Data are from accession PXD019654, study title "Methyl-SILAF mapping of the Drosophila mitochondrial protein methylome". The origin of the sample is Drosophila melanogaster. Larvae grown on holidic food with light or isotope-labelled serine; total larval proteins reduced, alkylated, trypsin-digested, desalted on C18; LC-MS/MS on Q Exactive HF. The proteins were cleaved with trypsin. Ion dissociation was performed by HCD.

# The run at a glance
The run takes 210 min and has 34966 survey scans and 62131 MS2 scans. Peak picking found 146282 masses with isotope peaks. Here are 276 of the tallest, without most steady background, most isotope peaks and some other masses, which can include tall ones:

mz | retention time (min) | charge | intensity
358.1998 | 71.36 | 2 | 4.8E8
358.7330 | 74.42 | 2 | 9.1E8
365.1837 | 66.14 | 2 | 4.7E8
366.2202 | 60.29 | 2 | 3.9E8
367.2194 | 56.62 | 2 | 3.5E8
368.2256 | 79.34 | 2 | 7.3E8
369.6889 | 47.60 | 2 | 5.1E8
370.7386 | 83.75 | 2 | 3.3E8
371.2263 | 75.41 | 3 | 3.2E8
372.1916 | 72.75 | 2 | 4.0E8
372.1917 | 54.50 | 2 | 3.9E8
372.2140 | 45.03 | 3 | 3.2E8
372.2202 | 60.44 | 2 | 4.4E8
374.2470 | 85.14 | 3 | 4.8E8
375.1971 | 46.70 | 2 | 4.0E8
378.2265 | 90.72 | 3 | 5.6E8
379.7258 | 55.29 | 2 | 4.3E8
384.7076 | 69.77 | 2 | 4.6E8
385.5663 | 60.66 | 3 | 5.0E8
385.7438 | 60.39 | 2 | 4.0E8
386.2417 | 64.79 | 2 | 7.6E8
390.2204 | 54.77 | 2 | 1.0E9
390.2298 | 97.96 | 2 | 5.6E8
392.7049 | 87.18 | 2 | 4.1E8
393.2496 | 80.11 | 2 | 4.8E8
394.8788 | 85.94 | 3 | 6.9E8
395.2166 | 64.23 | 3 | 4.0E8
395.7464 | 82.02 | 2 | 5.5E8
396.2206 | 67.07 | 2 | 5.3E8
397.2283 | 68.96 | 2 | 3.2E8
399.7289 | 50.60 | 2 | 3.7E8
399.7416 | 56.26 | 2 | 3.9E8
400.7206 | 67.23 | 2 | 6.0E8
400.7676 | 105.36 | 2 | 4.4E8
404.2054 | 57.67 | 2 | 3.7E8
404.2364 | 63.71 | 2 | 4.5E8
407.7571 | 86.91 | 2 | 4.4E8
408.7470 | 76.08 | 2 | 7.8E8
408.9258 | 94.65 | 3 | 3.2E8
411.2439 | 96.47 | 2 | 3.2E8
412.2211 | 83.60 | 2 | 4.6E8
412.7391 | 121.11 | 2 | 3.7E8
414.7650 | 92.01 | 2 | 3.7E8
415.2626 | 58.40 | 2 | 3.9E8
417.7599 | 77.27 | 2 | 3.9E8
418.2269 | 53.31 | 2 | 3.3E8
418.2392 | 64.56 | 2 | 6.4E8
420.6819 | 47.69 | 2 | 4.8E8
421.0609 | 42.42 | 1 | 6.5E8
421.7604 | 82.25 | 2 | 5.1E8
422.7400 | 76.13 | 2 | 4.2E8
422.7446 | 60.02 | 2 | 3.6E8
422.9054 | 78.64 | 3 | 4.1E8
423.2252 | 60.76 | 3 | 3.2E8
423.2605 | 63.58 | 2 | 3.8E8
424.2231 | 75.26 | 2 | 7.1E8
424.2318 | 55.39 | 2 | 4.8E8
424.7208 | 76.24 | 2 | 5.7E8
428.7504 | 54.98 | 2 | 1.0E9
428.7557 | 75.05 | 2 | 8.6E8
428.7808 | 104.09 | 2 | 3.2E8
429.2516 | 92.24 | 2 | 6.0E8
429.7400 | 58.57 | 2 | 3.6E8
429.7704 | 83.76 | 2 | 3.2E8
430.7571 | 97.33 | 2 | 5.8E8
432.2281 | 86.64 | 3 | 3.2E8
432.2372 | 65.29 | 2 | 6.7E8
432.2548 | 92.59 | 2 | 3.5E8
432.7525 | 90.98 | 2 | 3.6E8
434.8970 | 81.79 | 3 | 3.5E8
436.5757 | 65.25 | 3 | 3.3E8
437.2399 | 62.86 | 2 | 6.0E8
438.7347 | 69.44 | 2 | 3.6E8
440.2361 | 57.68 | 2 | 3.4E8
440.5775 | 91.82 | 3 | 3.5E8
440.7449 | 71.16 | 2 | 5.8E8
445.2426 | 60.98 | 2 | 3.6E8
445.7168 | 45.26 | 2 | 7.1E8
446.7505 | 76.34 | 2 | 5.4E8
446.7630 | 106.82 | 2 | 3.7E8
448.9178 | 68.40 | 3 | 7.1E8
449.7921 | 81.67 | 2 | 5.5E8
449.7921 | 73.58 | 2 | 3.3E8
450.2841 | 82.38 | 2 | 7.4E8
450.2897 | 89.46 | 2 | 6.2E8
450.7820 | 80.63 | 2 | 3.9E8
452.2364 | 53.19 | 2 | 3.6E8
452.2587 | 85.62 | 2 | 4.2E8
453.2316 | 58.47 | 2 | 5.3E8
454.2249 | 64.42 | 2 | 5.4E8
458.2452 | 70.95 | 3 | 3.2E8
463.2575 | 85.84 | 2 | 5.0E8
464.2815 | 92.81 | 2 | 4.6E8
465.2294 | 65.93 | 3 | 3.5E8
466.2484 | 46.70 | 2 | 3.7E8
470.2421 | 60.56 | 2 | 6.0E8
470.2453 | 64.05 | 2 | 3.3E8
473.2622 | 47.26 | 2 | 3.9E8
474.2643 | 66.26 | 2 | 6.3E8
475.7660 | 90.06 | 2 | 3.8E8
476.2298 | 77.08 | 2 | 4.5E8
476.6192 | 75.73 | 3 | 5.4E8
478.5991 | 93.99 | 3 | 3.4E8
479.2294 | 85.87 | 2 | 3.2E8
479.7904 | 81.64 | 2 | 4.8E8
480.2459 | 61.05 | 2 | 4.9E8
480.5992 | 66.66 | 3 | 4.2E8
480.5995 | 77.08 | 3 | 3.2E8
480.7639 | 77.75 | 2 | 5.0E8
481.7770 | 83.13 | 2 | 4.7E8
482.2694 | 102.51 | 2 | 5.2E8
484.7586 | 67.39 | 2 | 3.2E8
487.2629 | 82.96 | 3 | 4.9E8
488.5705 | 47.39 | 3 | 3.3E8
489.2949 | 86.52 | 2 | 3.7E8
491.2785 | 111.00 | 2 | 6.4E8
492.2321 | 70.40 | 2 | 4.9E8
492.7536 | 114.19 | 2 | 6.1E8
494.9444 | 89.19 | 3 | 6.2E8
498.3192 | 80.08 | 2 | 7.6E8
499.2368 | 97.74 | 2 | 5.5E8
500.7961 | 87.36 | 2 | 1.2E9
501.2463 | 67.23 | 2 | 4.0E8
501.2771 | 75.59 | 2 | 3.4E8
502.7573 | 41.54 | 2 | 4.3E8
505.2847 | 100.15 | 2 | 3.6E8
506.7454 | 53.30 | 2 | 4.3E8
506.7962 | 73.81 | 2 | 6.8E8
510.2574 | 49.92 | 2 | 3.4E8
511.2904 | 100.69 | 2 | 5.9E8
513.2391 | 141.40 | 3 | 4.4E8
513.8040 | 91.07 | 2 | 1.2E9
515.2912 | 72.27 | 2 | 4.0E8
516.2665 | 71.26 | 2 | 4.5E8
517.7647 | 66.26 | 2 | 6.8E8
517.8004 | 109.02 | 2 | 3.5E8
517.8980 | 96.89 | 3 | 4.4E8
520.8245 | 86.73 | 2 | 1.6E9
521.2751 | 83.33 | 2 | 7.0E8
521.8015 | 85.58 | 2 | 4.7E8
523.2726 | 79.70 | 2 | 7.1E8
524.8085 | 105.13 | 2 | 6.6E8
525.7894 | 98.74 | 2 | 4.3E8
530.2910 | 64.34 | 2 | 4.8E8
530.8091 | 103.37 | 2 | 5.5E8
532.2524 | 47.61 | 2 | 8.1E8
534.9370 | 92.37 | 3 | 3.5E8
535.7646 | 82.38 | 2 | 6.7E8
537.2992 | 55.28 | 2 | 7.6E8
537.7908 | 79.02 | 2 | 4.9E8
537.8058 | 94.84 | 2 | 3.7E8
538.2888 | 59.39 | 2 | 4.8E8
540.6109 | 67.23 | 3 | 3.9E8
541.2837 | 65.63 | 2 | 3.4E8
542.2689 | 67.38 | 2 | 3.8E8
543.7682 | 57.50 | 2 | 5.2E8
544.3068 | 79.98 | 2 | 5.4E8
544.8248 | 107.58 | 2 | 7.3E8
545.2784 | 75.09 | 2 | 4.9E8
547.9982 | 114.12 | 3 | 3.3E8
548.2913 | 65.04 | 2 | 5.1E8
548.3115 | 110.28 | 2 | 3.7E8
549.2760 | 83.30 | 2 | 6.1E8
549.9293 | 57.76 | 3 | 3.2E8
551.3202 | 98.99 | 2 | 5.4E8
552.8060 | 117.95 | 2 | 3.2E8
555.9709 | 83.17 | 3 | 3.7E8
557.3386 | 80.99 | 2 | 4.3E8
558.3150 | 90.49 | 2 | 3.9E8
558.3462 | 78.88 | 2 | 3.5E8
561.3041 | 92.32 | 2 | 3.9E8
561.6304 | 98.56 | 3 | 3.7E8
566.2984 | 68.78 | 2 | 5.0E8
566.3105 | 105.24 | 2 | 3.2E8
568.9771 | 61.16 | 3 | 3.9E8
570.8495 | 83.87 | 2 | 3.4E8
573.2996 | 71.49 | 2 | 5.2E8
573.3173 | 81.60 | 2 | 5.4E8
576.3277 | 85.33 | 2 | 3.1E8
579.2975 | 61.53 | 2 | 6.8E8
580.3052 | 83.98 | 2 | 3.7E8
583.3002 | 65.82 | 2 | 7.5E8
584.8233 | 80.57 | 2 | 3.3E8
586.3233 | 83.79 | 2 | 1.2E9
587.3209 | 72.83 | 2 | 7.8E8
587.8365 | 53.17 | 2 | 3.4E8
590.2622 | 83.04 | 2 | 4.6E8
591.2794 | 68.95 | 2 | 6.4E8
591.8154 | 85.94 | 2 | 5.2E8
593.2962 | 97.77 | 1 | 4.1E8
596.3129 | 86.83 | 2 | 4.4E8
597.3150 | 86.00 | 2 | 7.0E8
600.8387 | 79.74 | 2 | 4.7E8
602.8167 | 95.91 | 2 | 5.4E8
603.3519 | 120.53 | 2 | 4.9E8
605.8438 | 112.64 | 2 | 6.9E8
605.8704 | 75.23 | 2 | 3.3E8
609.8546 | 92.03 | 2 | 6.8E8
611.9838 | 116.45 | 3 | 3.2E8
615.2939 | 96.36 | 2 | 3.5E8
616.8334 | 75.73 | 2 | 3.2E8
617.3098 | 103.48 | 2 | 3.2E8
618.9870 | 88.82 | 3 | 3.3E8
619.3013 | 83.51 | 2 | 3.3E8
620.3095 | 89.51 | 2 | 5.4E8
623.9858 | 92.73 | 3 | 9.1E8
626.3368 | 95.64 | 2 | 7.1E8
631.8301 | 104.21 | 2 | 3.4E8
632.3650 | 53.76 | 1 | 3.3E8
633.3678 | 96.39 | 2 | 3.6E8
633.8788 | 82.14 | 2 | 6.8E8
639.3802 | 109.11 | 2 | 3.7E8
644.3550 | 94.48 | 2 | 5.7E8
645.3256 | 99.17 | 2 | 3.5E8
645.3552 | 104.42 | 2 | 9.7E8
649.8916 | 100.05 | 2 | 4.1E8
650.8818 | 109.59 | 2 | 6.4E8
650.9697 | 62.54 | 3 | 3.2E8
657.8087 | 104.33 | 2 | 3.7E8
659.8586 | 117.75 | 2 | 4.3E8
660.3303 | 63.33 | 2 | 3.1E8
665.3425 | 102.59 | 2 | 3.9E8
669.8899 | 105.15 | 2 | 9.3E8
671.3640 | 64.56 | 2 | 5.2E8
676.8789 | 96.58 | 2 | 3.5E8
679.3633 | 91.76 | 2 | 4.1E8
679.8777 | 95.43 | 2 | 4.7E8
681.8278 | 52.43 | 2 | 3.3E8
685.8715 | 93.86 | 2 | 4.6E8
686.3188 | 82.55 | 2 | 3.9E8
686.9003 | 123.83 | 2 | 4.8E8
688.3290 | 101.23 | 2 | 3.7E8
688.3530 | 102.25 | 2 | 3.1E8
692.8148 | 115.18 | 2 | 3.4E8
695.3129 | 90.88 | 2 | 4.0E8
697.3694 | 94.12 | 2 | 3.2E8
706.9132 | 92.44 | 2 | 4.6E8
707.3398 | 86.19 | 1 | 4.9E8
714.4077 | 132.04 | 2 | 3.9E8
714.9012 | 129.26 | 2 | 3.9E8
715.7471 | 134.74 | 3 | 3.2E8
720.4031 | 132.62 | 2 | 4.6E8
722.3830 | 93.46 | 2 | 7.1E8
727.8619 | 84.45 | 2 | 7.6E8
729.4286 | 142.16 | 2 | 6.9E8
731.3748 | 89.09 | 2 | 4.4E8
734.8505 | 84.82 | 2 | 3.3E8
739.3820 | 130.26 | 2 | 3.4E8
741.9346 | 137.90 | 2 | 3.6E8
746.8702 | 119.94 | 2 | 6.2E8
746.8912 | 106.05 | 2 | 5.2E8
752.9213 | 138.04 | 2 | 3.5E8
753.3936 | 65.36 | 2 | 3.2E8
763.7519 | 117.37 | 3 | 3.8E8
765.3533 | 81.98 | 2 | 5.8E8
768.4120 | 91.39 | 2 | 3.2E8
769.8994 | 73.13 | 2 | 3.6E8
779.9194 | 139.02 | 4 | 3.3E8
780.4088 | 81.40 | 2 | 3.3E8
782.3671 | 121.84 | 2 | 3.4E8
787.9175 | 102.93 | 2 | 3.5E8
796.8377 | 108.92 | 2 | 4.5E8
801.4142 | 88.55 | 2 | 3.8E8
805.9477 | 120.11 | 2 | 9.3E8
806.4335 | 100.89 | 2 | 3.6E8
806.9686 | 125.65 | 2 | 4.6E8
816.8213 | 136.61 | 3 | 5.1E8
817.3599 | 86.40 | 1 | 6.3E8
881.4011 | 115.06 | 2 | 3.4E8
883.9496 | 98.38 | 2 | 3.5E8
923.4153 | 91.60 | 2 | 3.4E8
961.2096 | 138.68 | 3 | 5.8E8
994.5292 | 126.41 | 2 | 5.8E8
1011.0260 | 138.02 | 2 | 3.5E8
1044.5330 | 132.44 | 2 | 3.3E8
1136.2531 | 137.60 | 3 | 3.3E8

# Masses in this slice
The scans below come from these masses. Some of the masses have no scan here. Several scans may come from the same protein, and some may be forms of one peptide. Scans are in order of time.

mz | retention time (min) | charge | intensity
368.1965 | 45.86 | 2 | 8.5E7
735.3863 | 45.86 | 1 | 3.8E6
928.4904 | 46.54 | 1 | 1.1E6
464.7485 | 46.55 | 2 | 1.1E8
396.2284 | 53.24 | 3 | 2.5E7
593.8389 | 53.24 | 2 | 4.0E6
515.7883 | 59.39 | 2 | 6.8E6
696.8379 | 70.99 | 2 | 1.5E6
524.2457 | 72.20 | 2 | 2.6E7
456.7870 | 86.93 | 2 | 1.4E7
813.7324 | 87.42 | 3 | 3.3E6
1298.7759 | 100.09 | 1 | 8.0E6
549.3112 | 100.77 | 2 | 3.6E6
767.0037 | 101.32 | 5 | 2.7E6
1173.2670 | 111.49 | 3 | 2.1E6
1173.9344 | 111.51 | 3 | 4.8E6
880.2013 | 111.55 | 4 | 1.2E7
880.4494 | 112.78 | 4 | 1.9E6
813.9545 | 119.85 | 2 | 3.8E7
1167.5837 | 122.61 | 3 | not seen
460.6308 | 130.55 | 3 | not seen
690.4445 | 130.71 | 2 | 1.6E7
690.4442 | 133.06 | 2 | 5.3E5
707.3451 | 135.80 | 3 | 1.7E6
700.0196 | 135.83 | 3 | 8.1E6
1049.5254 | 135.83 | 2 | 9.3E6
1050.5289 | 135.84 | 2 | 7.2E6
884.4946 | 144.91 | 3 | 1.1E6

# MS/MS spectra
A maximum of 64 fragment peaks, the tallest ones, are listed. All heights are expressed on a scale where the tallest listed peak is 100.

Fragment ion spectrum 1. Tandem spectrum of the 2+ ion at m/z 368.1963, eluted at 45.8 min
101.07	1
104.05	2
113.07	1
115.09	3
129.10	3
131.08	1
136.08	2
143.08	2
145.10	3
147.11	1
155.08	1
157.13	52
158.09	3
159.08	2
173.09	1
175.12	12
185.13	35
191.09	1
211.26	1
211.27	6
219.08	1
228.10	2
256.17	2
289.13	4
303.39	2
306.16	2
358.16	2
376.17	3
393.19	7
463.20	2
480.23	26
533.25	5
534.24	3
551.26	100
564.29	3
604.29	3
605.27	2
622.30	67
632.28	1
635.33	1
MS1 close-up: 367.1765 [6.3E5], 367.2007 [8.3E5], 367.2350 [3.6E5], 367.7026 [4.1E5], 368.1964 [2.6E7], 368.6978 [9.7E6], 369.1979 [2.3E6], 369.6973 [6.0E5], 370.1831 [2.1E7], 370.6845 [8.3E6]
Ion assignments:
ion	m/z
y1	175.12
y2	306.16
y3	393.19
y4	480.23
y5	551.26
y6	622.30
b2	185.13
b3	256.17
y1-NH3	158.09
y2-NH3	289.13
y3-NH3	376.17
y4-NH3	463.20
y5-H2O	533.25
y5-NH3	534.24
y6-H2O	604.29
y6-NH3	605.27
a2	157.13
internal AA-CO	115.09
internal AS-CO	131.08
internal AA	143.08
internal AS	159.08
internal SM-CO	191.09
internal SM	219.08
immonium M	104.05
Top candidate: LAASSMR
Confidence: 99%
From: FI06485p (CG7090, Q8IRN0)

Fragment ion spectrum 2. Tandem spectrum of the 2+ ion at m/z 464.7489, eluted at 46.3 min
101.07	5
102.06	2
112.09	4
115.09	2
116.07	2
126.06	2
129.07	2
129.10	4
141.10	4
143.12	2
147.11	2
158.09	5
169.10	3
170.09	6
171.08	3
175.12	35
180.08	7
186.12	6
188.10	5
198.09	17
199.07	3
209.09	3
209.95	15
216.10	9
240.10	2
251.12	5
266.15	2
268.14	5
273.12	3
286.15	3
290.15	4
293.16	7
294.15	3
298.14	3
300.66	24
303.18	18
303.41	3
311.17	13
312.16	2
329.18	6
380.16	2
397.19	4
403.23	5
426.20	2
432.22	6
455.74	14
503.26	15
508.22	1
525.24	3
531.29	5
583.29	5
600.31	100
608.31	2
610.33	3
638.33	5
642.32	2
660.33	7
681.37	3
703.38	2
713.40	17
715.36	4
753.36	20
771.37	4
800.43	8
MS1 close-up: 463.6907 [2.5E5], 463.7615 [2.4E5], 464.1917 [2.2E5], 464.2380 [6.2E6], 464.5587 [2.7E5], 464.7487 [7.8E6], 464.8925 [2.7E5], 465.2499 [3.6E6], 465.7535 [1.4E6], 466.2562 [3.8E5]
Ion assignments:
ion	m/z
y1	175.12
y2	303.18
y3	432.22
y4	503.26
y5	600.31
y5(2+)	300.66
y6	713.40
y7	800.43
b2	216.10
b3	329.18
y1-NH3	158.09
y2-NH3	286.15
y5-NH3	583.29
b2-H2O	198.09
b2-NH3	199.07
b3-H2O	311.17
b3-NH3	312.16
b6-H2O	608.31
a1	101.07
a2	188.10
precursor-H2O(2+)	455.74
internal PA-CO	141.10
internal PA	169.10
internal PAE	298.14
internal PAEQ	426.20
immonium E	102.06
immonium R-NH3	112.09
Top candidate: QSLPAEQR
Confidence: 99%
From: FI06485p (CG7090, Q8IRN0)

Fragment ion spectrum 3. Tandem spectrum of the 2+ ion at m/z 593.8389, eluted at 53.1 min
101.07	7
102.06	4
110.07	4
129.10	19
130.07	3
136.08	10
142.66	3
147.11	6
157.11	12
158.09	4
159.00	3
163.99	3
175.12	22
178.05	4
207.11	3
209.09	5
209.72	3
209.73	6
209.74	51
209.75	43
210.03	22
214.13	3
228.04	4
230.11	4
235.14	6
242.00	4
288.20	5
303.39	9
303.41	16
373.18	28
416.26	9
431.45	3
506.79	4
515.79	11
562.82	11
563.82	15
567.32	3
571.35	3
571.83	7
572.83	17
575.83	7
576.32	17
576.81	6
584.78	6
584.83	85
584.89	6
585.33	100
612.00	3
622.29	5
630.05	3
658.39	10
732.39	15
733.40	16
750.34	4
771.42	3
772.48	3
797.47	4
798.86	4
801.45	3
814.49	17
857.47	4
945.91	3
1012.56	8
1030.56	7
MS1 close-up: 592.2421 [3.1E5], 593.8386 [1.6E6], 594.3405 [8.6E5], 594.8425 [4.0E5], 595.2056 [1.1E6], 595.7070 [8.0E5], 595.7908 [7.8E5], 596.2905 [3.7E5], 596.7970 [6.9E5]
Ion assignments:
ion	m/z
y1	175.12
y2	288.20
y3	416.26
y5	658.39
y6	814.49
y8	1030.56
y8(2+)	515.79
b3	373.18
b6	771.42
b8	1012.56
b8(2+)	506.79
y1-H2O	157.11
y1-NH3	158.09
y6-NH3	797.47
precursor-H2O(2+)	584.83
precursor-NH3(2+)	585.33
immonium Q	101.07
immonium E	102.06
Top candidate: RTDRLEQLR
Confidence: 99%
From: FI06485p (CG7090, Q8IRN0)

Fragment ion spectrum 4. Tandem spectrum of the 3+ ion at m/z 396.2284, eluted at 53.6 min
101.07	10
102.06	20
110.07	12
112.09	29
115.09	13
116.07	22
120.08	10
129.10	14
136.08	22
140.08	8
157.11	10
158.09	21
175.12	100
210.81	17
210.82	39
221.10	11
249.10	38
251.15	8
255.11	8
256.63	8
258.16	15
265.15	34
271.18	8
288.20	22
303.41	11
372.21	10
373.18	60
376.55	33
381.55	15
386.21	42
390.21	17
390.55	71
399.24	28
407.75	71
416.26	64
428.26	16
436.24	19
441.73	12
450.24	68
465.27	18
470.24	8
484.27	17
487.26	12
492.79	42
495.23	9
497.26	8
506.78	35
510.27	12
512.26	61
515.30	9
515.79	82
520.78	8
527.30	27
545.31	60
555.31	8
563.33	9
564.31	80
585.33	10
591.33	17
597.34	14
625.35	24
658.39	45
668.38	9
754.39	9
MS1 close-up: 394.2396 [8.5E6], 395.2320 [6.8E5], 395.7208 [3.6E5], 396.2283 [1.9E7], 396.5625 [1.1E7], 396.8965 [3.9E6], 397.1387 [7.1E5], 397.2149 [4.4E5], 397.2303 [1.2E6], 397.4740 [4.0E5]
The same neutral mass as scan 3, in a different charge state. Shared peaks include scan 3's b3, b8(2+), y1, y2, y3, y5 and y8(2+).
Ion assignments:
ion	m/z
y1	175.12
y2	288.20
y3	416.26
y4	545.31
y5	658.39
y6(2+)	407.75
y7(2+)	465.27
y8(2+)	515.79
b2	258.16
b3	373.18
b4(2+)	265.15
b6(2+)	386.21
b7(2+)	450.24
b8(2+)	506.78
y1-H2O	157.11
y1-NH3	158.09
y2-NH3	271.18
y3-NH3	399.24
y4-H2O	527.30
b4-NH3	512.26
b4-NH3(2+)	256.63
b5-NH3	625.35
b6-NH3	754.39
b7-NH3(2+)	441.73
precursor-NH3(3+)	390.55
immonium Q	101.07
immonium E	102.06
immonium R-NH3	112.09
Top candidate: RTDRLEQLR
Confidence: 99%
From: FI06485p (CG7090, Q8IRN0)

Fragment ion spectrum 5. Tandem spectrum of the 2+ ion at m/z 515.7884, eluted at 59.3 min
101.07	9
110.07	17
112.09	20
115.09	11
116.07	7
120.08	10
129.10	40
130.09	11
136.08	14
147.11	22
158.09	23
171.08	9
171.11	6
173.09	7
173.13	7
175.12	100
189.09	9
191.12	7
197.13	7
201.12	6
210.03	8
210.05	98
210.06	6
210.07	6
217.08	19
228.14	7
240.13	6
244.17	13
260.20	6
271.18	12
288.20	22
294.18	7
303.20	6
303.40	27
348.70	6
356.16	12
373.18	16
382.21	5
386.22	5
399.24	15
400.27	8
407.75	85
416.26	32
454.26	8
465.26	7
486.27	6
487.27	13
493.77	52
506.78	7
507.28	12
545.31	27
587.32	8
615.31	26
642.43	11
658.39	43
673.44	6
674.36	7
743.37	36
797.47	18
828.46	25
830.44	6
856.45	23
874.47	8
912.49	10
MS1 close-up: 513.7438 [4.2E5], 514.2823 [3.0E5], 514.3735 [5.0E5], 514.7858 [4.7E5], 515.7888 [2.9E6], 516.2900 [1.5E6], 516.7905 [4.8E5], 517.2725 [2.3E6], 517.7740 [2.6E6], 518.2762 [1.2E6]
Relative to scan 3, this peptide measures about 156.10 Da lighter. Shared peaks include that scan's y1, y2, y3 and y5. Moved by the same mass: that scan's b3 to 217.08 (b2 here), b6 to 615.31 (b5 here), b8 to 856.45 (b7 here).
Ion assignments:
ion	m/z
y1	175.12
y2	288.20
y3	416.26
y4	545.31
y5	658.39
y6(2+)	407.75
y7(2+)	465.26
b2	217.08
b3	373.18
b4	486.27
b5	615.31
b6	743.37
b7	856.45
y1-NH3	158.09
y2-NH3	271.18
y3-NH3	399.24
y6-NH3	797.47
y7-NH3	912.49
b3-NH3	356.16
a2	189.09
a5	587.32
a7	828.46
precursor-H2O(2+)	506.78
precursor-NH3(2+)	507.28
immonium Q	101.07
immonium R-NH3	112.09
Top candidate: TDRLEQLR
Confidence: 99%
From: FI06485p (CG7090, Q8IRN0)

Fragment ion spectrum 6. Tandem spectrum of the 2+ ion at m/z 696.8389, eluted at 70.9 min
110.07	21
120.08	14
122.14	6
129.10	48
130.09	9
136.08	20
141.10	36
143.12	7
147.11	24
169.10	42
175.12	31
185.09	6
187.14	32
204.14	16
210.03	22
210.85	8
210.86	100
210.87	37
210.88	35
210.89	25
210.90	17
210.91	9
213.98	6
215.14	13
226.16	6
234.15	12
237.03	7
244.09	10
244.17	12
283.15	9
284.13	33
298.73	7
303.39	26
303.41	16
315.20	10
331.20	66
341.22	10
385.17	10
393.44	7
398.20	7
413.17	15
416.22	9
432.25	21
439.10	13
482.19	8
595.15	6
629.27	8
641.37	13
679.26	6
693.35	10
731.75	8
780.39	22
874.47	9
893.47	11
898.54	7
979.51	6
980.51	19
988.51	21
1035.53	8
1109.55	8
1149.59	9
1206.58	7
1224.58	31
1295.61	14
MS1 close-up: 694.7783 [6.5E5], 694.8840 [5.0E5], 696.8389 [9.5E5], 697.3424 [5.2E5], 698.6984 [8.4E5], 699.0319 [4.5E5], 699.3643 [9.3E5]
Ion assignments:
ion	m/z
y1	147.11
y2	234.15
y3	331.20
y4	432.25
y7	780.39
y8	893.47
y9	980.51
y10	1109.55
y11	1224.58
y12	1295.61
b2	169.10
b3	284.13
b4	413.17
y1-H2O	129.10
y1-NH3	130.09
y11-H2O	1206.58
b5-H2O	482.19
a2	141.10
a4	385.17
immonium Y	136.08
Top candidate: PADESLNAYTPSK
Confidence: 99%
From: FI06485p (CG7090, Q8IRN0)

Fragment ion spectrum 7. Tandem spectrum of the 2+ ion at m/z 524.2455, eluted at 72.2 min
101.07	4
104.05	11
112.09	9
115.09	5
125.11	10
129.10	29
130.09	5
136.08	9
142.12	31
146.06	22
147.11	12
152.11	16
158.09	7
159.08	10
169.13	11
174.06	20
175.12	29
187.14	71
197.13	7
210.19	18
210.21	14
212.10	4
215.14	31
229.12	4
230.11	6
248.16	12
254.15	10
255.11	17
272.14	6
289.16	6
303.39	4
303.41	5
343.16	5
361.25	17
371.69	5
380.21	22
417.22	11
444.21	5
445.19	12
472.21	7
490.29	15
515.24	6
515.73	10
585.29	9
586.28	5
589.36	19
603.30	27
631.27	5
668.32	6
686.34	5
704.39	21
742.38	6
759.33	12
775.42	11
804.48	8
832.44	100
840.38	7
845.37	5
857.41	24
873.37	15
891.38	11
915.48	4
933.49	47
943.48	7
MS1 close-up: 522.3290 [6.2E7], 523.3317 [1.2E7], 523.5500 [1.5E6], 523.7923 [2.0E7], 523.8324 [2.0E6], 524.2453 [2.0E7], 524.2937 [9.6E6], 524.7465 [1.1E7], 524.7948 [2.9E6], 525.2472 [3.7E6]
Ion assignments:
ion	m/z
y1	175.12
y2	289.16
y3	417.22
y4	603.30
y5(2+)	380.21
b1	174.06
b3	445.19
b4	631.27
b5	759.33
b6	873.37
y1-NH3	158.09
y2-NH3	272.14
y4-H2O	585.29
y4-NH3	586.28
y5-NH3	742.38
y5-NH3(2+)	371.69
y6-NH3	857.41
a1	146.06
a6	845.37
precursor-H2O(2+)	515.24
precursor-NH3(2+)	515.73
immonium Q	101.07
immonium M	104.05
immonium R-NH3	112.09
Top candidate: [+42.0106]-MDRWQNR
Confidence: 99%
From: FI06485p (CG7090, Q8IRN0)
Apparently also in the isolation window: LTGADVELTK (2+), giving y1 147.11, b2 215.14, y2 248.16, y3 361.25, y4 490.29, y5 589.36, b7 686.34, y6 704.39, y7 775.42, y8 832.44, y9 933.49

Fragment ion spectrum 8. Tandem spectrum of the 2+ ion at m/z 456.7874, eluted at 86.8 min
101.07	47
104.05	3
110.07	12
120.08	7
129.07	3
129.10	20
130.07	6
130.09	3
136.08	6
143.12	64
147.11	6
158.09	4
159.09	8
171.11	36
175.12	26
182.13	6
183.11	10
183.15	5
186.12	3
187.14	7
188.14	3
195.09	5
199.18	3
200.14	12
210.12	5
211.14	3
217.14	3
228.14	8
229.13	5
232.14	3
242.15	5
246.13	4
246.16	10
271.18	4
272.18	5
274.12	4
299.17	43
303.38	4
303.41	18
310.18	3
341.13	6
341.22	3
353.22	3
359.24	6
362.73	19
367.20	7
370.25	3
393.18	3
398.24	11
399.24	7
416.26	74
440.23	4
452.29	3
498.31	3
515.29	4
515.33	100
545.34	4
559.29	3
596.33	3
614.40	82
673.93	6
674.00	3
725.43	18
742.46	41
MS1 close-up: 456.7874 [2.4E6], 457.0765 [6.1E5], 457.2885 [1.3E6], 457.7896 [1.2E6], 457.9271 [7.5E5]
Ion assignments:
ion	m/z
y1	175.12
y2	246.16
y3	359.24
y4	416.26
y5	515.33
y6	614.40
y7	742.46
b2	171.11
b3	299.17
b4	398.24
y1-NH3	158.09
y2-NH3	229.13
y4-NH3	399.24
y5-NH3	498.31
y7-NH3	725.43
a2	143.12
a3	271.18
a4	370.25
internal QV-CO	200.14
internal QV	228.14
internal LQ	242.15
internal LQV	341.22
immonium Q	101.07
Top candidate: GLQVVGLAR
Confidence: 99%
From: FI06485p (CG7090, Q8IRN0)

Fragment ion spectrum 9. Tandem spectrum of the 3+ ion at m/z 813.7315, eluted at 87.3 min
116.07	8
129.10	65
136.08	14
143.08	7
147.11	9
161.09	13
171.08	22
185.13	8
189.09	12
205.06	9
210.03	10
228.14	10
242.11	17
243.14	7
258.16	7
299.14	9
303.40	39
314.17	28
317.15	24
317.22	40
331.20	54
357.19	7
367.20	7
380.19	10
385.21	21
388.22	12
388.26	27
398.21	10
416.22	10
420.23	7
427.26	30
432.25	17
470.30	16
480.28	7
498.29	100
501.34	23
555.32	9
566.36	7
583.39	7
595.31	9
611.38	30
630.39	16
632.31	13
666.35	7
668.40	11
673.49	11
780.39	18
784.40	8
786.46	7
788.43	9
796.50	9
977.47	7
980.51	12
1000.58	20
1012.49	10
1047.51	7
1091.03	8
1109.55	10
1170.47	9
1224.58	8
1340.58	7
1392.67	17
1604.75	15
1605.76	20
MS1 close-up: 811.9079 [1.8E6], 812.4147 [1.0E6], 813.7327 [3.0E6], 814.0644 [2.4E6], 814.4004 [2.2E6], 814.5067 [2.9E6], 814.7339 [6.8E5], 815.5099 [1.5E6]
Against scan 6, the neutral mass is about 1046.51 Da heavier. Shared peaks include scan 6's y1, y3, y4, y7, y9, y10 and y11.
Ion assignments:
ion	m/z
y1	147.11
y3	331.20
y4	432.25
y5	595.31
y6	666.35
y7	780.39
y9	980.51
y10	1109.55
y11	1224.58
y13	1392.67
y15	1604.75
y19(2+)	1012.49
b2	189.09
b4	317.15
b5	416.22
b11	1047.51
y1-H2O	129.10
y3-NH3	314.17
b2-H2O	171.08
b3-H2O	242.11
b4-H2O	299.14
b5-H2O	398.21
a2	161.09
a5	388.22
internal AGV	228.14
internal AGYK	420.23
immonium Y	136.08
y15 13C	1605.76
Top candidate: STAGVAGYKPDPADESLNAYTPSK
Confidence: 99%
From: FI06485p (CG7090, Q8IRN0)

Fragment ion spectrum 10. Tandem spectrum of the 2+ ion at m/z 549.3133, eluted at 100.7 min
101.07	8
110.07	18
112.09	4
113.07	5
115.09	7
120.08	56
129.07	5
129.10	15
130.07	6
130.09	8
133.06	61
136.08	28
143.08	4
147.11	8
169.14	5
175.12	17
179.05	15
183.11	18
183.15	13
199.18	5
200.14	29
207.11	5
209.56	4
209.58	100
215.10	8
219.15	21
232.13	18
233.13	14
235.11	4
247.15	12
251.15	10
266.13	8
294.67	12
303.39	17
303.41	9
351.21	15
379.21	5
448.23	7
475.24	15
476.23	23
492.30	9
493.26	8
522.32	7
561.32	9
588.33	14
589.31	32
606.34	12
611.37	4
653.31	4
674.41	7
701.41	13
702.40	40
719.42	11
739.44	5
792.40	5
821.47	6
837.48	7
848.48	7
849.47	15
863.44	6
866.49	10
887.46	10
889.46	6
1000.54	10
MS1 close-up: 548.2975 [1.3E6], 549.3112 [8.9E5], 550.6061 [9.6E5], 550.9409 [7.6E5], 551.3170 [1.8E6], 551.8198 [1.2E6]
Ion assignments:
ion	m/z
y1	133.06
y2	232.13
b5	493.26
b6	606.34
b7	719.42
b8	866.49
y2-NH3	215.10
b5-H2O	475.24
b5-NH3	476.23
b6-H2O	588.33
b6-NH3	589.31
b6-H2O(2+)	294.67
b7-H2O	701.41
b7-NH3	702.40
b7-H2O(2+)	351.21
b8-H2O	848.48
b8-NH3	849.47
a1	101.07
a2	200.14
internal AG	129.07
internal FV-CO	219.15
internal FV	247.15
internal HL	251.15
internal AGH	266.13
internal AGHL	379.21
immonium H	110.07
immonium F	120.08
Top candidate: QVAGHLIFVN
Confidence: 99%
From: FI06485p (CG7090, Q8IRN0)

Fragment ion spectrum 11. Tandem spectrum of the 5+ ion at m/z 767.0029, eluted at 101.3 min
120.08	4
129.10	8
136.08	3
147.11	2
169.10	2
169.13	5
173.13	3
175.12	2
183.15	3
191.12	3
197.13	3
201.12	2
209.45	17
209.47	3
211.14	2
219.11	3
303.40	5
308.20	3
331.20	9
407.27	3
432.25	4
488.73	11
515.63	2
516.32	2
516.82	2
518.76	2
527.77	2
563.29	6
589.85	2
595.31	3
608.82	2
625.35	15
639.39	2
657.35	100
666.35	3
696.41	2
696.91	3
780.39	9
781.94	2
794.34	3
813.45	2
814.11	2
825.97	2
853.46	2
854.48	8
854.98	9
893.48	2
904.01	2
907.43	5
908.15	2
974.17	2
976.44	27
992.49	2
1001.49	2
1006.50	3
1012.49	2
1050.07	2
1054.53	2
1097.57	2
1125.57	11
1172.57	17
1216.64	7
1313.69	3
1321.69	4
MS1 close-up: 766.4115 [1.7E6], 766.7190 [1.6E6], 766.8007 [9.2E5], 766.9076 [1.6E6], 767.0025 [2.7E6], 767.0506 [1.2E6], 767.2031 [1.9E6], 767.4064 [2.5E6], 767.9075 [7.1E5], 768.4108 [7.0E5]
Ion assignments:
ion	m/z
y1	147.11
y3	331.20
y4	432.25
y5	595.31
y6	666.35
y7	780.39
y8	893.48
y19(2+)	1012.49
b9(2+)	516.32
b10(2+)	589.85
b11(2+)	639.39
b12(2+)	696.41
b15(2+)	825.97
b16(2+)	854.48
b17(2+)	904.01
b23(3+)	813.45
y1-H2O	129.10
b14-NH3(2+)	781.94
immonium F	120.08
immonium Y	136.08
b9(2+) 13C	516.82
b12(2+) 13C	696.91
b16(2+) 13C	854.98
Top candidate: RRQVAGHLIFVNSTAGVAGYKPDPADESLNAYTPSK picked at isotope +1
Confidence: 90%
From: FI06485p (CG7090, Q8IRN0)

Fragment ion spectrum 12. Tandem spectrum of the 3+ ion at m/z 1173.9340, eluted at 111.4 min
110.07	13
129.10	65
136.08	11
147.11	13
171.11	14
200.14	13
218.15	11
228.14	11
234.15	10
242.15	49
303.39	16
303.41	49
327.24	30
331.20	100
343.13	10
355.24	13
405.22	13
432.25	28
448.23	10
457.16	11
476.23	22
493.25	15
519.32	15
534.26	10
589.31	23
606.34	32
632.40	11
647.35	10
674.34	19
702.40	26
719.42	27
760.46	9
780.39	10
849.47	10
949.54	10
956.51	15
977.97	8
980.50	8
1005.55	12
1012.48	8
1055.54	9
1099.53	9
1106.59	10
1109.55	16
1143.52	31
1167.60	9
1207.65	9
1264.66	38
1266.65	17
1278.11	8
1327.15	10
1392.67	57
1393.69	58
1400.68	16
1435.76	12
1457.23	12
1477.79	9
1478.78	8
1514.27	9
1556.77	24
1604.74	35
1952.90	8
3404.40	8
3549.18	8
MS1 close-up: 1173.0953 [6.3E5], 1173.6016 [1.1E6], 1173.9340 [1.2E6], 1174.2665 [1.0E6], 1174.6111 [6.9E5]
Ion assignments:
ion	m/z
y1	147.11
y2	234.15
y3	331.20
y4	432.25
y7	780.39
y9	980.50
y10	1109.55
y13	1392.67
y15	1604.74
y18	1952.90
y19(2+)	1012.48
y26(2+)	1327.15
y27(2+)	1400.68
y28(2+)	1457.23
b2	228.14
b5	493.25
b6	606.34
b7	719.42
b11	1167.60
y1-H2O	129.10
b5-NH3	476.23
b6-NH3	589.31
b7-NH3	702.40
b8-NH3	849.47
b15-H2O	1477.79
b15-NH3	1478.78
b21-NH3(2+)	1055.54
a2	200.14
internal VA	171.11
immonium H	110.07
immonium Y	136.08
y13 13C	1393.69
Top candidate: QVAGHLIFVN[+0.9840]STAGVAGYKPDPADESLNAYTPSK picked at isotope +1
Confidence: 90%
From: FI06485p (CG7090, Q8IRN0)

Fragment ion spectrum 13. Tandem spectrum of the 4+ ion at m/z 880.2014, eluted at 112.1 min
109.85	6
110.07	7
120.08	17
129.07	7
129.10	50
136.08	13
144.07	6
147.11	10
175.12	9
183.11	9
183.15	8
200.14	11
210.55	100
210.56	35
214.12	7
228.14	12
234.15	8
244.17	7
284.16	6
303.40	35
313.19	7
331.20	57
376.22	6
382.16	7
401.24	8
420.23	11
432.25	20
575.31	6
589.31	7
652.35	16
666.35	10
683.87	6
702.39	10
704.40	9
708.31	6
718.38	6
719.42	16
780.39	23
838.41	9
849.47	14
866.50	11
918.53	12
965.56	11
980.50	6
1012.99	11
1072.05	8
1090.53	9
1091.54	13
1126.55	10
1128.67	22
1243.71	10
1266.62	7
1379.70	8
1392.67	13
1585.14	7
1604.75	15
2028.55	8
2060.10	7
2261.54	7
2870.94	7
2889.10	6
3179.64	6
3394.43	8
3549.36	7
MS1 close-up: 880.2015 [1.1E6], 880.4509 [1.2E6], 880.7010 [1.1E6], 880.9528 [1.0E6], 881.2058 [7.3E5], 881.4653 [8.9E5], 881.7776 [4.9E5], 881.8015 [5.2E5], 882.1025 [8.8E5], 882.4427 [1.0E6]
Relative to scan 9, this peptide measures about 1078.60 Da heavier. Recurring here: scan 9's y1, y3, y4, y6, y7, y9, y13 and y15.
Ion assignments:
ion	m/z
y1	147.11
y2	234.15
y3	331.20
y4	432.25
y6	666.35
y7	780.39
y9	980.50
y13	1392.67
y15	1604.75
y21(2+)	1090.53
b2	228.14
b7	719.42
b8	866.50
b9	965.56
y1-H2O	129.10
y3-H2O	313.19
y10-H2O	1091.54
b6-NH3	589.31
b7-NH3	702.39
b8-NH3	849.47
b11-NH3(2+)	575.31
a2	200.14
internal AGYK	420.23
immonium H	110.07
immonium F	120.08
immonium Y	136.08
Top candidate: QVAGHLIFVNSTAGVAGYKPDPADESLNAYTPSK
Confidence: 90%
From: FI06485p (CG7090, Q8IRN0)

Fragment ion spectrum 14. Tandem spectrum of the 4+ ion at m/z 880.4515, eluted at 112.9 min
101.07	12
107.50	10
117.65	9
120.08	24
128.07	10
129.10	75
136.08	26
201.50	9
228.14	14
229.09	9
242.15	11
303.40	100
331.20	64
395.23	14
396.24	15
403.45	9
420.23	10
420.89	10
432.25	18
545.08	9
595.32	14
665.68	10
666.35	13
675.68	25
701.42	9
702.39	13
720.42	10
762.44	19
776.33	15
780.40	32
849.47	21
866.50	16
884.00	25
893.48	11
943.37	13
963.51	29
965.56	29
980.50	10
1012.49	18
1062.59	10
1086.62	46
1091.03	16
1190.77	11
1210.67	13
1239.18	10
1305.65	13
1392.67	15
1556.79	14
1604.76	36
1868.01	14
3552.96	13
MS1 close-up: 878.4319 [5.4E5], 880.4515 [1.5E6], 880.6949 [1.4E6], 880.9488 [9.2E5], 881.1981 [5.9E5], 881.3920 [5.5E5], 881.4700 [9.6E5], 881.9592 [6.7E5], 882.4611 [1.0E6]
Ion assignments:
ion	m/z
y3	331.20
y4	432.25
y5	595.32
y6	666.35
y7	780.40
y8	893.48
y9	980.50
y13	1392.67
y15	1604.76
y19(2+)	1012.49
b2	228.14
b8	866.50
b9	965.56
y1-H2O	129.10
b7-H2O	701.42
b7-NH3	702.39
b8-NH3	849.47
b10-NH3	1062.59
a1	101.07
internal AGYK	420.23
immonium F	120.08
immonium Y	136.08
Top candidate: QVAGHLIFVNSTAGVAGYKPDPADESLNAYTPSK picked at isotope +1
Confidence: 90%
From: FI06485p (CG7090, Q8IRN0)

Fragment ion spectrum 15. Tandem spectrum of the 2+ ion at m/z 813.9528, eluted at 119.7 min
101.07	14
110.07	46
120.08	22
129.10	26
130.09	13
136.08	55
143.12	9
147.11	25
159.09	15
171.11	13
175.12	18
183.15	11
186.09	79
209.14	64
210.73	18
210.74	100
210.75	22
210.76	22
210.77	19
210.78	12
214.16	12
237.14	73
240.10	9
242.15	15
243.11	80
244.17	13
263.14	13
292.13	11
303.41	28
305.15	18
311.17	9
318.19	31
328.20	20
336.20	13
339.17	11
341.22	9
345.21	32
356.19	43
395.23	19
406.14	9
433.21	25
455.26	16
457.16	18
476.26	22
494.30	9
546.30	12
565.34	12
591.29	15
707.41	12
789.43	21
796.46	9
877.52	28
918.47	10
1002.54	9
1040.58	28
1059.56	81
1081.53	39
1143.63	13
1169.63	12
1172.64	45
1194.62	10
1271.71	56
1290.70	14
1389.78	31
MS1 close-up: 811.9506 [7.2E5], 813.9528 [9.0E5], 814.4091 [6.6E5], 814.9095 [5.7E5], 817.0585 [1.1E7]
Ion assignments:
ion	m/z
y1	147.11
y3	345.21
y4	476.26
y5	591.29
y9	1002.54
y10	1059.56
y11	1172.64
y12	1271.71
b2	186.09
b3	243.11
b4	356.19
b5	455.26
y1-H2O	129.10
y1-NH3	130.09
b4-NH3	339.17
a4	328.20
internal AGI	242.15
internal AGIV	341.22
immonium Q	101.07
Top candidate: NAGIVLGGQLIDMPTK
Confidence: 99%
From: FI06485p (CG7090, Q8IRN0)

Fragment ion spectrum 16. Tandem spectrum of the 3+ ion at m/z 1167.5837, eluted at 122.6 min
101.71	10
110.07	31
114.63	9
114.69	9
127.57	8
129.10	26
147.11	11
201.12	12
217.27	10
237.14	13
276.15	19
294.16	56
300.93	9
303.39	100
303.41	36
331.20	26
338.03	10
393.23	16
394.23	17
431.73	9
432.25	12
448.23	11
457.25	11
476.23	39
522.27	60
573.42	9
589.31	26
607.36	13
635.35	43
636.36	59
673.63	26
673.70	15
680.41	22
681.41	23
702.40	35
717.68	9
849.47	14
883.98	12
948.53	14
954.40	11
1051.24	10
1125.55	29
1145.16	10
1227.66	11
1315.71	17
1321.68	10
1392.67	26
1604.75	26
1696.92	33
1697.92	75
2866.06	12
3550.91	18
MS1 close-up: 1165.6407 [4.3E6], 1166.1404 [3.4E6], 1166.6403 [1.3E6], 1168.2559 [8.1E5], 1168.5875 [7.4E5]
Relative to scan 13, the neutral mass is about 17.05 Da lighter. The peaks in common include scan 13's y1, y3, y4, y13 and y15. Shifted by that mass: scan 13's b8 to 849.47, b9 to 948.53.
Ion assignments:
ion	m/z
y1	147.11
y3	331.20
y4	432.25
y13	1392.67
y15	1604.75
b5	476.23
b6	589.31
b7	702.40
b8	849.47
b9	948.53
b13	1321.68
y1-H2O	129.10
a5	448.23
immonium H	110.07
Top candidate: [-17.0265]-QVAGHLIFVNSTAGVAGYKPDPADESLNAYTPSK
Confidence: 90%
From: FI06485p (CG7090, Q8IRN0)

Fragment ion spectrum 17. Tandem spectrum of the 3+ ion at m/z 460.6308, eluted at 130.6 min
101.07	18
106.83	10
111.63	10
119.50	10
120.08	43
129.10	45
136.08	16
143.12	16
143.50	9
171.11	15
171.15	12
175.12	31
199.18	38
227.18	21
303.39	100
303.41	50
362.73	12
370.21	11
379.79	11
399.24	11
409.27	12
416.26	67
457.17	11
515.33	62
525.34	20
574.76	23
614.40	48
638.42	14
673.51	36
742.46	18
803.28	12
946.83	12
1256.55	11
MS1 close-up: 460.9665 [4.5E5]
Against scan 8, this peptide measures about 467.31 Da heavier. Shared peaks include scan 8's y1, y4, y5, y6 and y7. Moved by the same mass: scan 8's b2 to 638.42 (b7 here).
Ion assignments:
ion	m/z
y1	175.12
y4	416.26
y5	515.33
y6	614.40
y7	742.46
b2	227.18
b6	525.34
b7	638.42
y4-NH3	399.24
a2	199.18
internal AGLQ	370.21
immonium Q	101.07
Top candidate: LLVAAGLQVVGLAR
Confidence: 99%
From: FI06485p (CG7090, Q8IRN0)

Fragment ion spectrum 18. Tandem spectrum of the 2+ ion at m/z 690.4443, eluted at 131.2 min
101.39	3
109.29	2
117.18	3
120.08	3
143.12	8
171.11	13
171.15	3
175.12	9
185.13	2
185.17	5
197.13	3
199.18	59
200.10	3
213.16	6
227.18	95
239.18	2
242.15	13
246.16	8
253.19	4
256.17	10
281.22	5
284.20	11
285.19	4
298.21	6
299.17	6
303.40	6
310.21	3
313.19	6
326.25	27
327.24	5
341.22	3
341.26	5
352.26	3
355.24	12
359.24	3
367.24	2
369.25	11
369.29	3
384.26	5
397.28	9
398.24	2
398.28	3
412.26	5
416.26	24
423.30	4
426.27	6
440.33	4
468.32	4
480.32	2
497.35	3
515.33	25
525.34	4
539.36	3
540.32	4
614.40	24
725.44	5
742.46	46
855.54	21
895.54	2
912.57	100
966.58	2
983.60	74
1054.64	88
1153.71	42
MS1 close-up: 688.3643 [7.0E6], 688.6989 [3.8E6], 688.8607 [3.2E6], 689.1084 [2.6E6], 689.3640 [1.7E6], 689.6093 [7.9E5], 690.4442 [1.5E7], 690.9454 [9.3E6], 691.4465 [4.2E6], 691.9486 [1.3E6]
The same neutral mass as scan 17, at another charge. The peaks in common include scan 17's b2, b6, y1, y4, y5, y6 and y7.
Ion assignments:
ion	m/z
y1	175.12
y2	246.16
y3	359.24
y4	416.26
y5	515.33
y6	614.40
y7	742.46
y8	855.54
y9	912.57
y10	983.60
y11	1054.64
y12	1153.71
b2	227.18
b3	326.25
b4	397.28
b5	468.32
b6	525.34
y7-NH3	725.44
y9-NH3	895.54
y10-NH3	966.58
a2	199.18
a4	369.29
a5	440.33
a6	497.35
internal VA-CO	143.12
internal VA	171.11
internal LA	185.13
internal LV-CO	185.17
internal AAG	200.10
internal LV	213.16
internal LQ	242.15
internal VVG	256.17
internal LVA	284.20
internal GLQ	299.17
internal AAGL	313.19
internal LQV	341.22
internal LVAA	355.24
internal VVGL	369.25
internal GLQV	398.24
Top candidate: LLVAAGLQVVGLAR
Confidence: 99%
From: FI06485p (CG7090, Q8IRN0)

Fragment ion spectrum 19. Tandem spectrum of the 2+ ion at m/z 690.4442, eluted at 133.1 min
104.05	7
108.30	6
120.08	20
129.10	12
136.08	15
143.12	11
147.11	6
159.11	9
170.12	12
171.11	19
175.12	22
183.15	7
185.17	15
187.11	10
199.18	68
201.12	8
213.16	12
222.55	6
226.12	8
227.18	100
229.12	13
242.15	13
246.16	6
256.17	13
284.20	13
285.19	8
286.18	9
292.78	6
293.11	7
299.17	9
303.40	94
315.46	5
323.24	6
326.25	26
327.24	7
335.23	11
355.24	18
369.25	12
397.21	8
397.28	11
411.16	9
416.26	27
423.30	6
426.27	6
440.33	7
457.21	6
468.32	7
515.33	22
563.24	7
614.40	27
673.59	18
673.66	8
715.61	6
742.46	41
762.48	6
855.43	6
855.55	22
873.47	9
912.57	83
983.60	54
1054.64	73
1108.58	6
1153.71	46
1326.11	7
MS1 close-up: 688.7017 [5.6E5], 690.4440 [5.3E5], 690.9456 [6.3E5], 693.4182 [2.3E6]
Same precursor as scan 18, but 2 min later. Recurring here: scan 18's y5, y6, y7, y8, y9, y10, y11 and y12.
Ion assignments:
ion	m/z
y1	175.12
y2	246.16
y4	416.26
y5	515.33
y6	614.40
y7	742.46
y8	855.55
y9	912.57
y10	983.60
y11	1054.64
y12	1153.71
b2	227.18
b3	326.25
b4	397.28
b5	468.32
a2	199.18
a5	440.33
internal VA-CO	143.12
internal VA	171.11
internal LV-CO	185.17
internal LV	213.16
internal LQ	242.15
internal VVG	256.17
internal LVA	284.20
internal GLQ	299.17
internal LVAA	355.24
internal VVGL	369.25
Top candidate: LLVAAGLQVVGLAR
Confidence: 99%
From: FI06485p (CG7090, Q8IRN0)

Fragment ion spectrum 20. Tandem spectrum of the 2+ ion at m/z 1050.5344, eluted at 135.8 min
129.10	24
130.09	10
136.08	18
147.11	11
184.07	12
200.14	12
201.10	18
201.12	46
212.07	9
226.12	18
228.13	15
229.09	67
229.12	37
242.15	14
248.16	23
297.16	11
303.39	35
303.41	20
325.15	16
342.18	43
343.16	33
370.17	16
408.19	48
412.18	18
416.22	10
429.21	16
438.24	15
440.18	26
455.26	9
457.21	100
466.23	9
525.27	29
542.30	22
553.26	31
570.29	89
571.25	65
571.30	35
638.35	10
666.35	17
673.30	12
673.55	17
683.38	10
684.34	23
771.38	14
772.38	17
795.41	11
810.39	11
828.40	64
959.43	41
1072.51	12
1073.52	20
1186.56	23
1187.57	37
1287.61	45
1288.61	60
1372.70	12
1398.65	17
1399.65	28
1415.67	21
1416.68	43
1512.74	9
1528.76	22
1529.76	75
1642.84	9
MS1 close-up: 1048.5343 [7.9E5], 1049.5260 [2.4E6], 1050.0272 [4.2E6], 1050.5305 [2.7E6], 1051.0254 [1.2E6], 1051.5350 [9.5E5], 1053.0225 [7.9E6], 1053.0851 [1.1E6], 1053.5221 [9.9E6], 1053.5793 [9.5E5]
Ion assignments:
ion	m/z
y1	147.11
y2	248.16
y3	408.19
y4	571.25
y5	684.34
y6	771.38
y7	828.40
y8	959.43
y9	1072.51
y10	1186.56
y11	1287.61
y12	1415.67
y13	1528.76
b2	229.12
b3	343.16
b4	457.21
b5	570.29
b6	683.38
y1-H2O	129.10
y1-NH3	130.09
y7-H2O	810.39
y12-NH3	1398.65
b3-H2O	325.15
b4-NH3	440.18
b5-NH3	553.26
b6-NH3	666.35
a2	201.12
a4	429.21
a5	542.30
internal IN-CO	200.14
internal NN-CO	201.10
internal IN	228.13
internal NN	229.09
internal LQ	242.15
internal INN	342.18
internal INNI	455.26
immonium Y	136.08
y6 13C	772.38
y9 13C	1073.52
y10 13C	1187.57
y11 13C	1288.61
y12-NH3 13C	1399.65
y12 13C	1416.68
y13 13C	1529.76
Top candidate: DINNILQTNLMGSIYC[+57.0215]TK picked at isotope +2
Confidence: 90%
From: FI06485p (CG7090, Q8IRN0)

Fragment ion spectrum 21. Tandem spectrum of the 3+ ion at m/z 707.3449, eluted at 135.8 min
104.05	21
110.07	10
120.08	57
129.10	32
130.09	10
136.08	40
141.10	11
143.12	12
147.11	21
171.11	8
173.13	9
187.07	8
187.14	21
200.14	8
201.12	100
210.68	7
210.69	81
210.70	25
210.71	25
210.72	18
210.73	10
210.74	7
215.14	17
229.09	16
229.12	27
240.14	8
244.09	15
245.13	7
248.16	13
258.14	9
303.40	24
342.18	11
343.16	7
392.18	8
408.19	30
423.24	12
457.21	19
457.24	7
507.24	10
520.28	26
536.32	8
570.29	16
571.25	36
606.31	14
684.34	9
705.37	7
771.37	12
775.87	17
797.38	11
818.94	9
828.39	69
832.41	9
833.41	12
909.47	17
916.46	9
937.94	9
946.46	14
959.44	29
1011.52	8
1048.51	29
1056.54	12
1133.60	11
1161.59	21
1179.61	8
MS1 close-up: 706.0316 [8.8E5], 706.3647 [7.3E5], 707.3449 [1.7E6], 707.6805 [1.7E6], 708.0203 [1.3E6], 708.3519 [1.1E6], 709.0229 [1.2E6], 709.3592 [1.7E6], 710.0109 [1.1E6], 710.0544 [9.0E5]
Ion assignments: none
Top candidate: no peptide assigned

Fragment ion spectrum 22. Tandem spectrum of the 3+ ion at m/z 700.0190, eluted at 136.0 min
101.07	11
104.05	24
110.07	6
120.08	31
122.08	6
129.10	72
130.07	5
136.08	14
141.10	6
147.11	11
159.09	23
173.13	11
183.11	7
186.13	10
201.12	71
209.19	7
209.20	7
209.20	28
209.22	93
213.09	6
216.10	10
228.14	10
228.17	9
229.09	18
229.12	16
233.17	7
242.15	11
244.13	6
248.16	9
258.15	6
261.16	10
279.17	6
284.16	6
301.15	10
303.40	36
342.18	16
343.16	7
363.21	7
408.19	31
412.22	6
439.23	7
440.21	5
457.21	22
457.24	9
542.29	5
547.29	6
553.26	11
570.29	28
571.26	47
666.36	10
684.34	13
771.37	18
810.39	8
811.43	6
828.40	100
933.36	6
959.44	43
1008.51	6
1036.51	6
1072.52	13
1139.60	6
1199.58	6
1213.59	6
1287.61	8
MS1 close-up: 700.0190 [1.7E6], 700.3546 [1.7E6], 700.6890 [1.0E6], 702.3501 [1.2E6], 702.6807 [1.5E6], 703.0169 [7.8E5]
Ion assignments:
ion	m/z
y1	147.11
y2	248.16
y3	408.19
y4	571.26
y5	684.34
y6	771.37
y7	828.40
y8	959.44
y9	1072.52
y11	1287.61
b2	229.12
b3	343.16
b4	457.21
b5	570.29
b7	811.43
b10	1139.60
y1-H2O	129.10
y7-H2O	810.39
b5-NH3	553.26
b6-NH3	666.36
b9-H2O	1008.51
a2	201.12
a5	542.29
internal TN	216.10
internal IN	228.14
internal NN	229.09
internal LQ	242.15
internal GSI	258.15
internal INN	342.18
internal LQTN	457.24
immonium Q	101.07
immonium M	104.05
immonium Y	136.08
Top candidate: DINNILQTNLMGSIYC[+57.0215]TK
Confidence: 99%
From: FI06485p (CG7090, Q8IRN0)

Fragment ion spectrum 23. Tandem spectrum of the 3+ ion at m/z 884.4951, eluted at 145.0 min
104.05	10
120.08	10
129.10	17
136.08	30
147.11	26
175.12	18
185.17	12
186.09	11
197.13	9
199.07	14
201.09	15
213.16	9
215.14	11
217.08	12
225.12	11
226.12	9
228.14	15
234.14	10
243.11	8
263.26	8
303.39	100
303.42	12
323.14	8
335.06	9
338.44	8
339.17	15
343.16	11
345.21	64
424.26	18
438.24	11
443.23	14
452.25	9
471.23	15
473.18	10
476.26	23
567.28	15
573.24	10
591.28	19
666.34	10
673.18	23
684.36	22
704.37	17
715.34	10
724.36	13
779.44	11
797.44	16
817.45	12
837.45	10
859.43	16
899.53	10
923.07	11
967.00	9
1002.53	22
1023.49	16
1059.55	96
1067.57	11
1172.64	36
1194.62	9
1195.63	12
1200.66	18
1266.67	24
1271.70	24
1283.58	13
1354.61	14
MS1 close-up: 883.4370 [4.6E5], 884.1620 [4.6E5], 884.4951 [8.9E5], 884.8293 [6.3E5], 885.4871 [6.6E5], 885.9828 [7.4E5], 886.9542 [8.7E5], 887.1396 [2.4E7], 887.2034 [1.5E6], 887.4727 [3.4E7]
Ion assignments:
ion	m/z
y1	147.11
y3	345.21
y4	476.26
y5	591.28
y6	704.37
y7	817.45
y9	1002.53
y10	1059.55
y11	1172.64
y12	1271.70
b7	684.36
b8	797.44
b13	1266.67
y1-H2O	129.10
b2-H2O	225.12
b4-H2O	339.17
b5-H2O	452.25
b6-H2O	567.28
b7-H2O	666.34
b8-H2O	779.44
a2	215.14
internal VL-CO	185.17
internal NA	186.09
internal VL	213.16
internal IN	228.14
internal NAG	243.11
internal GGID	343.16
immonium M	104.05
Top candidate: ELGGIDVLINNAGIVLGGQLIDMPTK picked at isotope +1
Confidence: 98%
From: FI06485p (CG7090, Q8IRN0)

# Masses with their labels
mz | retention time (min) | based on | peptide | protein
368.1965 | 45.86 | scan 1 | LAASSMR | FI06485p (Q8IRN0)
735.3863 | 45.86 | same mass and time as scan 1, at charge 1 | LAASSMR | FI06485p (Q8IRN0)
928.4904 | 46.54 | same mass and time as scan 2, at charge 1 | QSLPAEQR | FI06485p (Q8IRN0)
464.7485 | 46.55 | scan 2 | QSLPAEQR | FI06485p (Q8IRN0)
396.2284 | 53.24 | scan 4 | RTDRLEQLR | FI06485p (Q8IRN0)
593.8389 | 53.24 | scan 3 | RTDRLEQLR | FI06485p (Q8IRN0)
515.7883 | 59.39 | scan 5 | TDRLEQLR | FI06485p (Q8IRN0)
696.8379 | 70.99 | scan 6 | PADESLNAYTPSK | FI06485p (Q8IRN0)
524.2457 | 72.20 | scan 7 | [+42.0106]-MDRWQNR | FI06485p (Q8IRN0)
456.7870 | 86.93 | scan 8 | GLQVVGLAR | FI06485p (Q8IRN0)
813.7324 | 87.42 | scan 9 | STAGVAGYKPDPADESLNAYTPSK | FI06485p (Q8IRN0)
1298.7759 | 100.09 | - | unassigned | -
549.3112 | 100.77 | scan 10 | QVAGHLIFVN | FI06485p (Q8IRN0)
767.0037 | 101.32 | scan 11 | RRQVAGHLIFVNSTAGVAGYKPDPADESLNAYTPSK picked at isotope +1 | FI06485p (Q8IRN0)
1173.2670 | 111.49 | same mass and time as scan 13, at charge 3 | QVAGHLIFVNSTAGVAGYKPDPADESLNAYTPSK | FI06485p (Q8IRN0)
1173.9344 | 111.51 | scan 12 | QVAGHLIFVN[+0.9840]STAGVAGYKPDPADESLNAYTPSK picked at isotope +1 | FI06485p (Q8IRN0)
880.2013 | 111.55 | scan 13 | QVAGHLIFVNSTAGVAGYKPDPADESLNAYTPSK | FI06485p (Q8IRN0)
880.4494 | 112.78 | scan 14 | QVAGHLIFVNSTAGVAGYKPDPADESLNAYTPSK picked at isotope +1 | FI06485p (Q8IRN0)
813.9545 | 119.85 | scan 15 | NAGIVLGGQLIDMPTK | FI06485p (Q8IRN0)
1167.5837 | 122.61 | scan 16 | [-17.0265]-QVAGHLIFVNSTAGVAGYKPDPADESLNAYTPSK | FI06485p (Q8IRN0)
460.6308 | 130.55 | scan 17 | LLVAAGLQVVGLAR | FI06485p (Q8IRN0)
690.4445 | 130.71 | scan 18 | LLVAAGLQVVGLAR | FI06485p (Q8IRN0)
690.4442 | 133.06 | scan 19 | LLVAAGLQVVGLAR | FI06485p (Q8IRN0)
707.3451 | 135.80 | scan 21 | unassigned | -
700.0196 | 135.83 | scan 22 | DINNILQTNLMGSIYC[+57.0215]TK | FI06485p (Q8IRN0)
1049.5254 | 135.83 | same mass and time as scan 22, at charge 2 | DINNILQTNLMGSIYC[+57.0215]TK | FI06485p (Q8IRN0)
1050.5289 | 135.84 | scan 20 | DINNILQTNLMGSIYC[+57.0215]TK picked at isotope +2 | FI06485p (Q8IRN0)
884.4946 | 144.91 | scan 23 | ELGGIDVLINNAGIVLGGQLIDMPTK picked at isotope +1 | FI06485p (Q8IRN0)

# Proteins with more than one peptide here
- Scans 1, 2, 3, 4, 5, 6, 7, 8, 9, 10, 11, 12, 13, 14, 15, 16, 17, 18, 19, 20, 22 and 23: 15 peptides of FI06485p (CG7090, Q8IRN0). These scans cover residues 1-7, 25-55 and 81-167 of its 249 residues.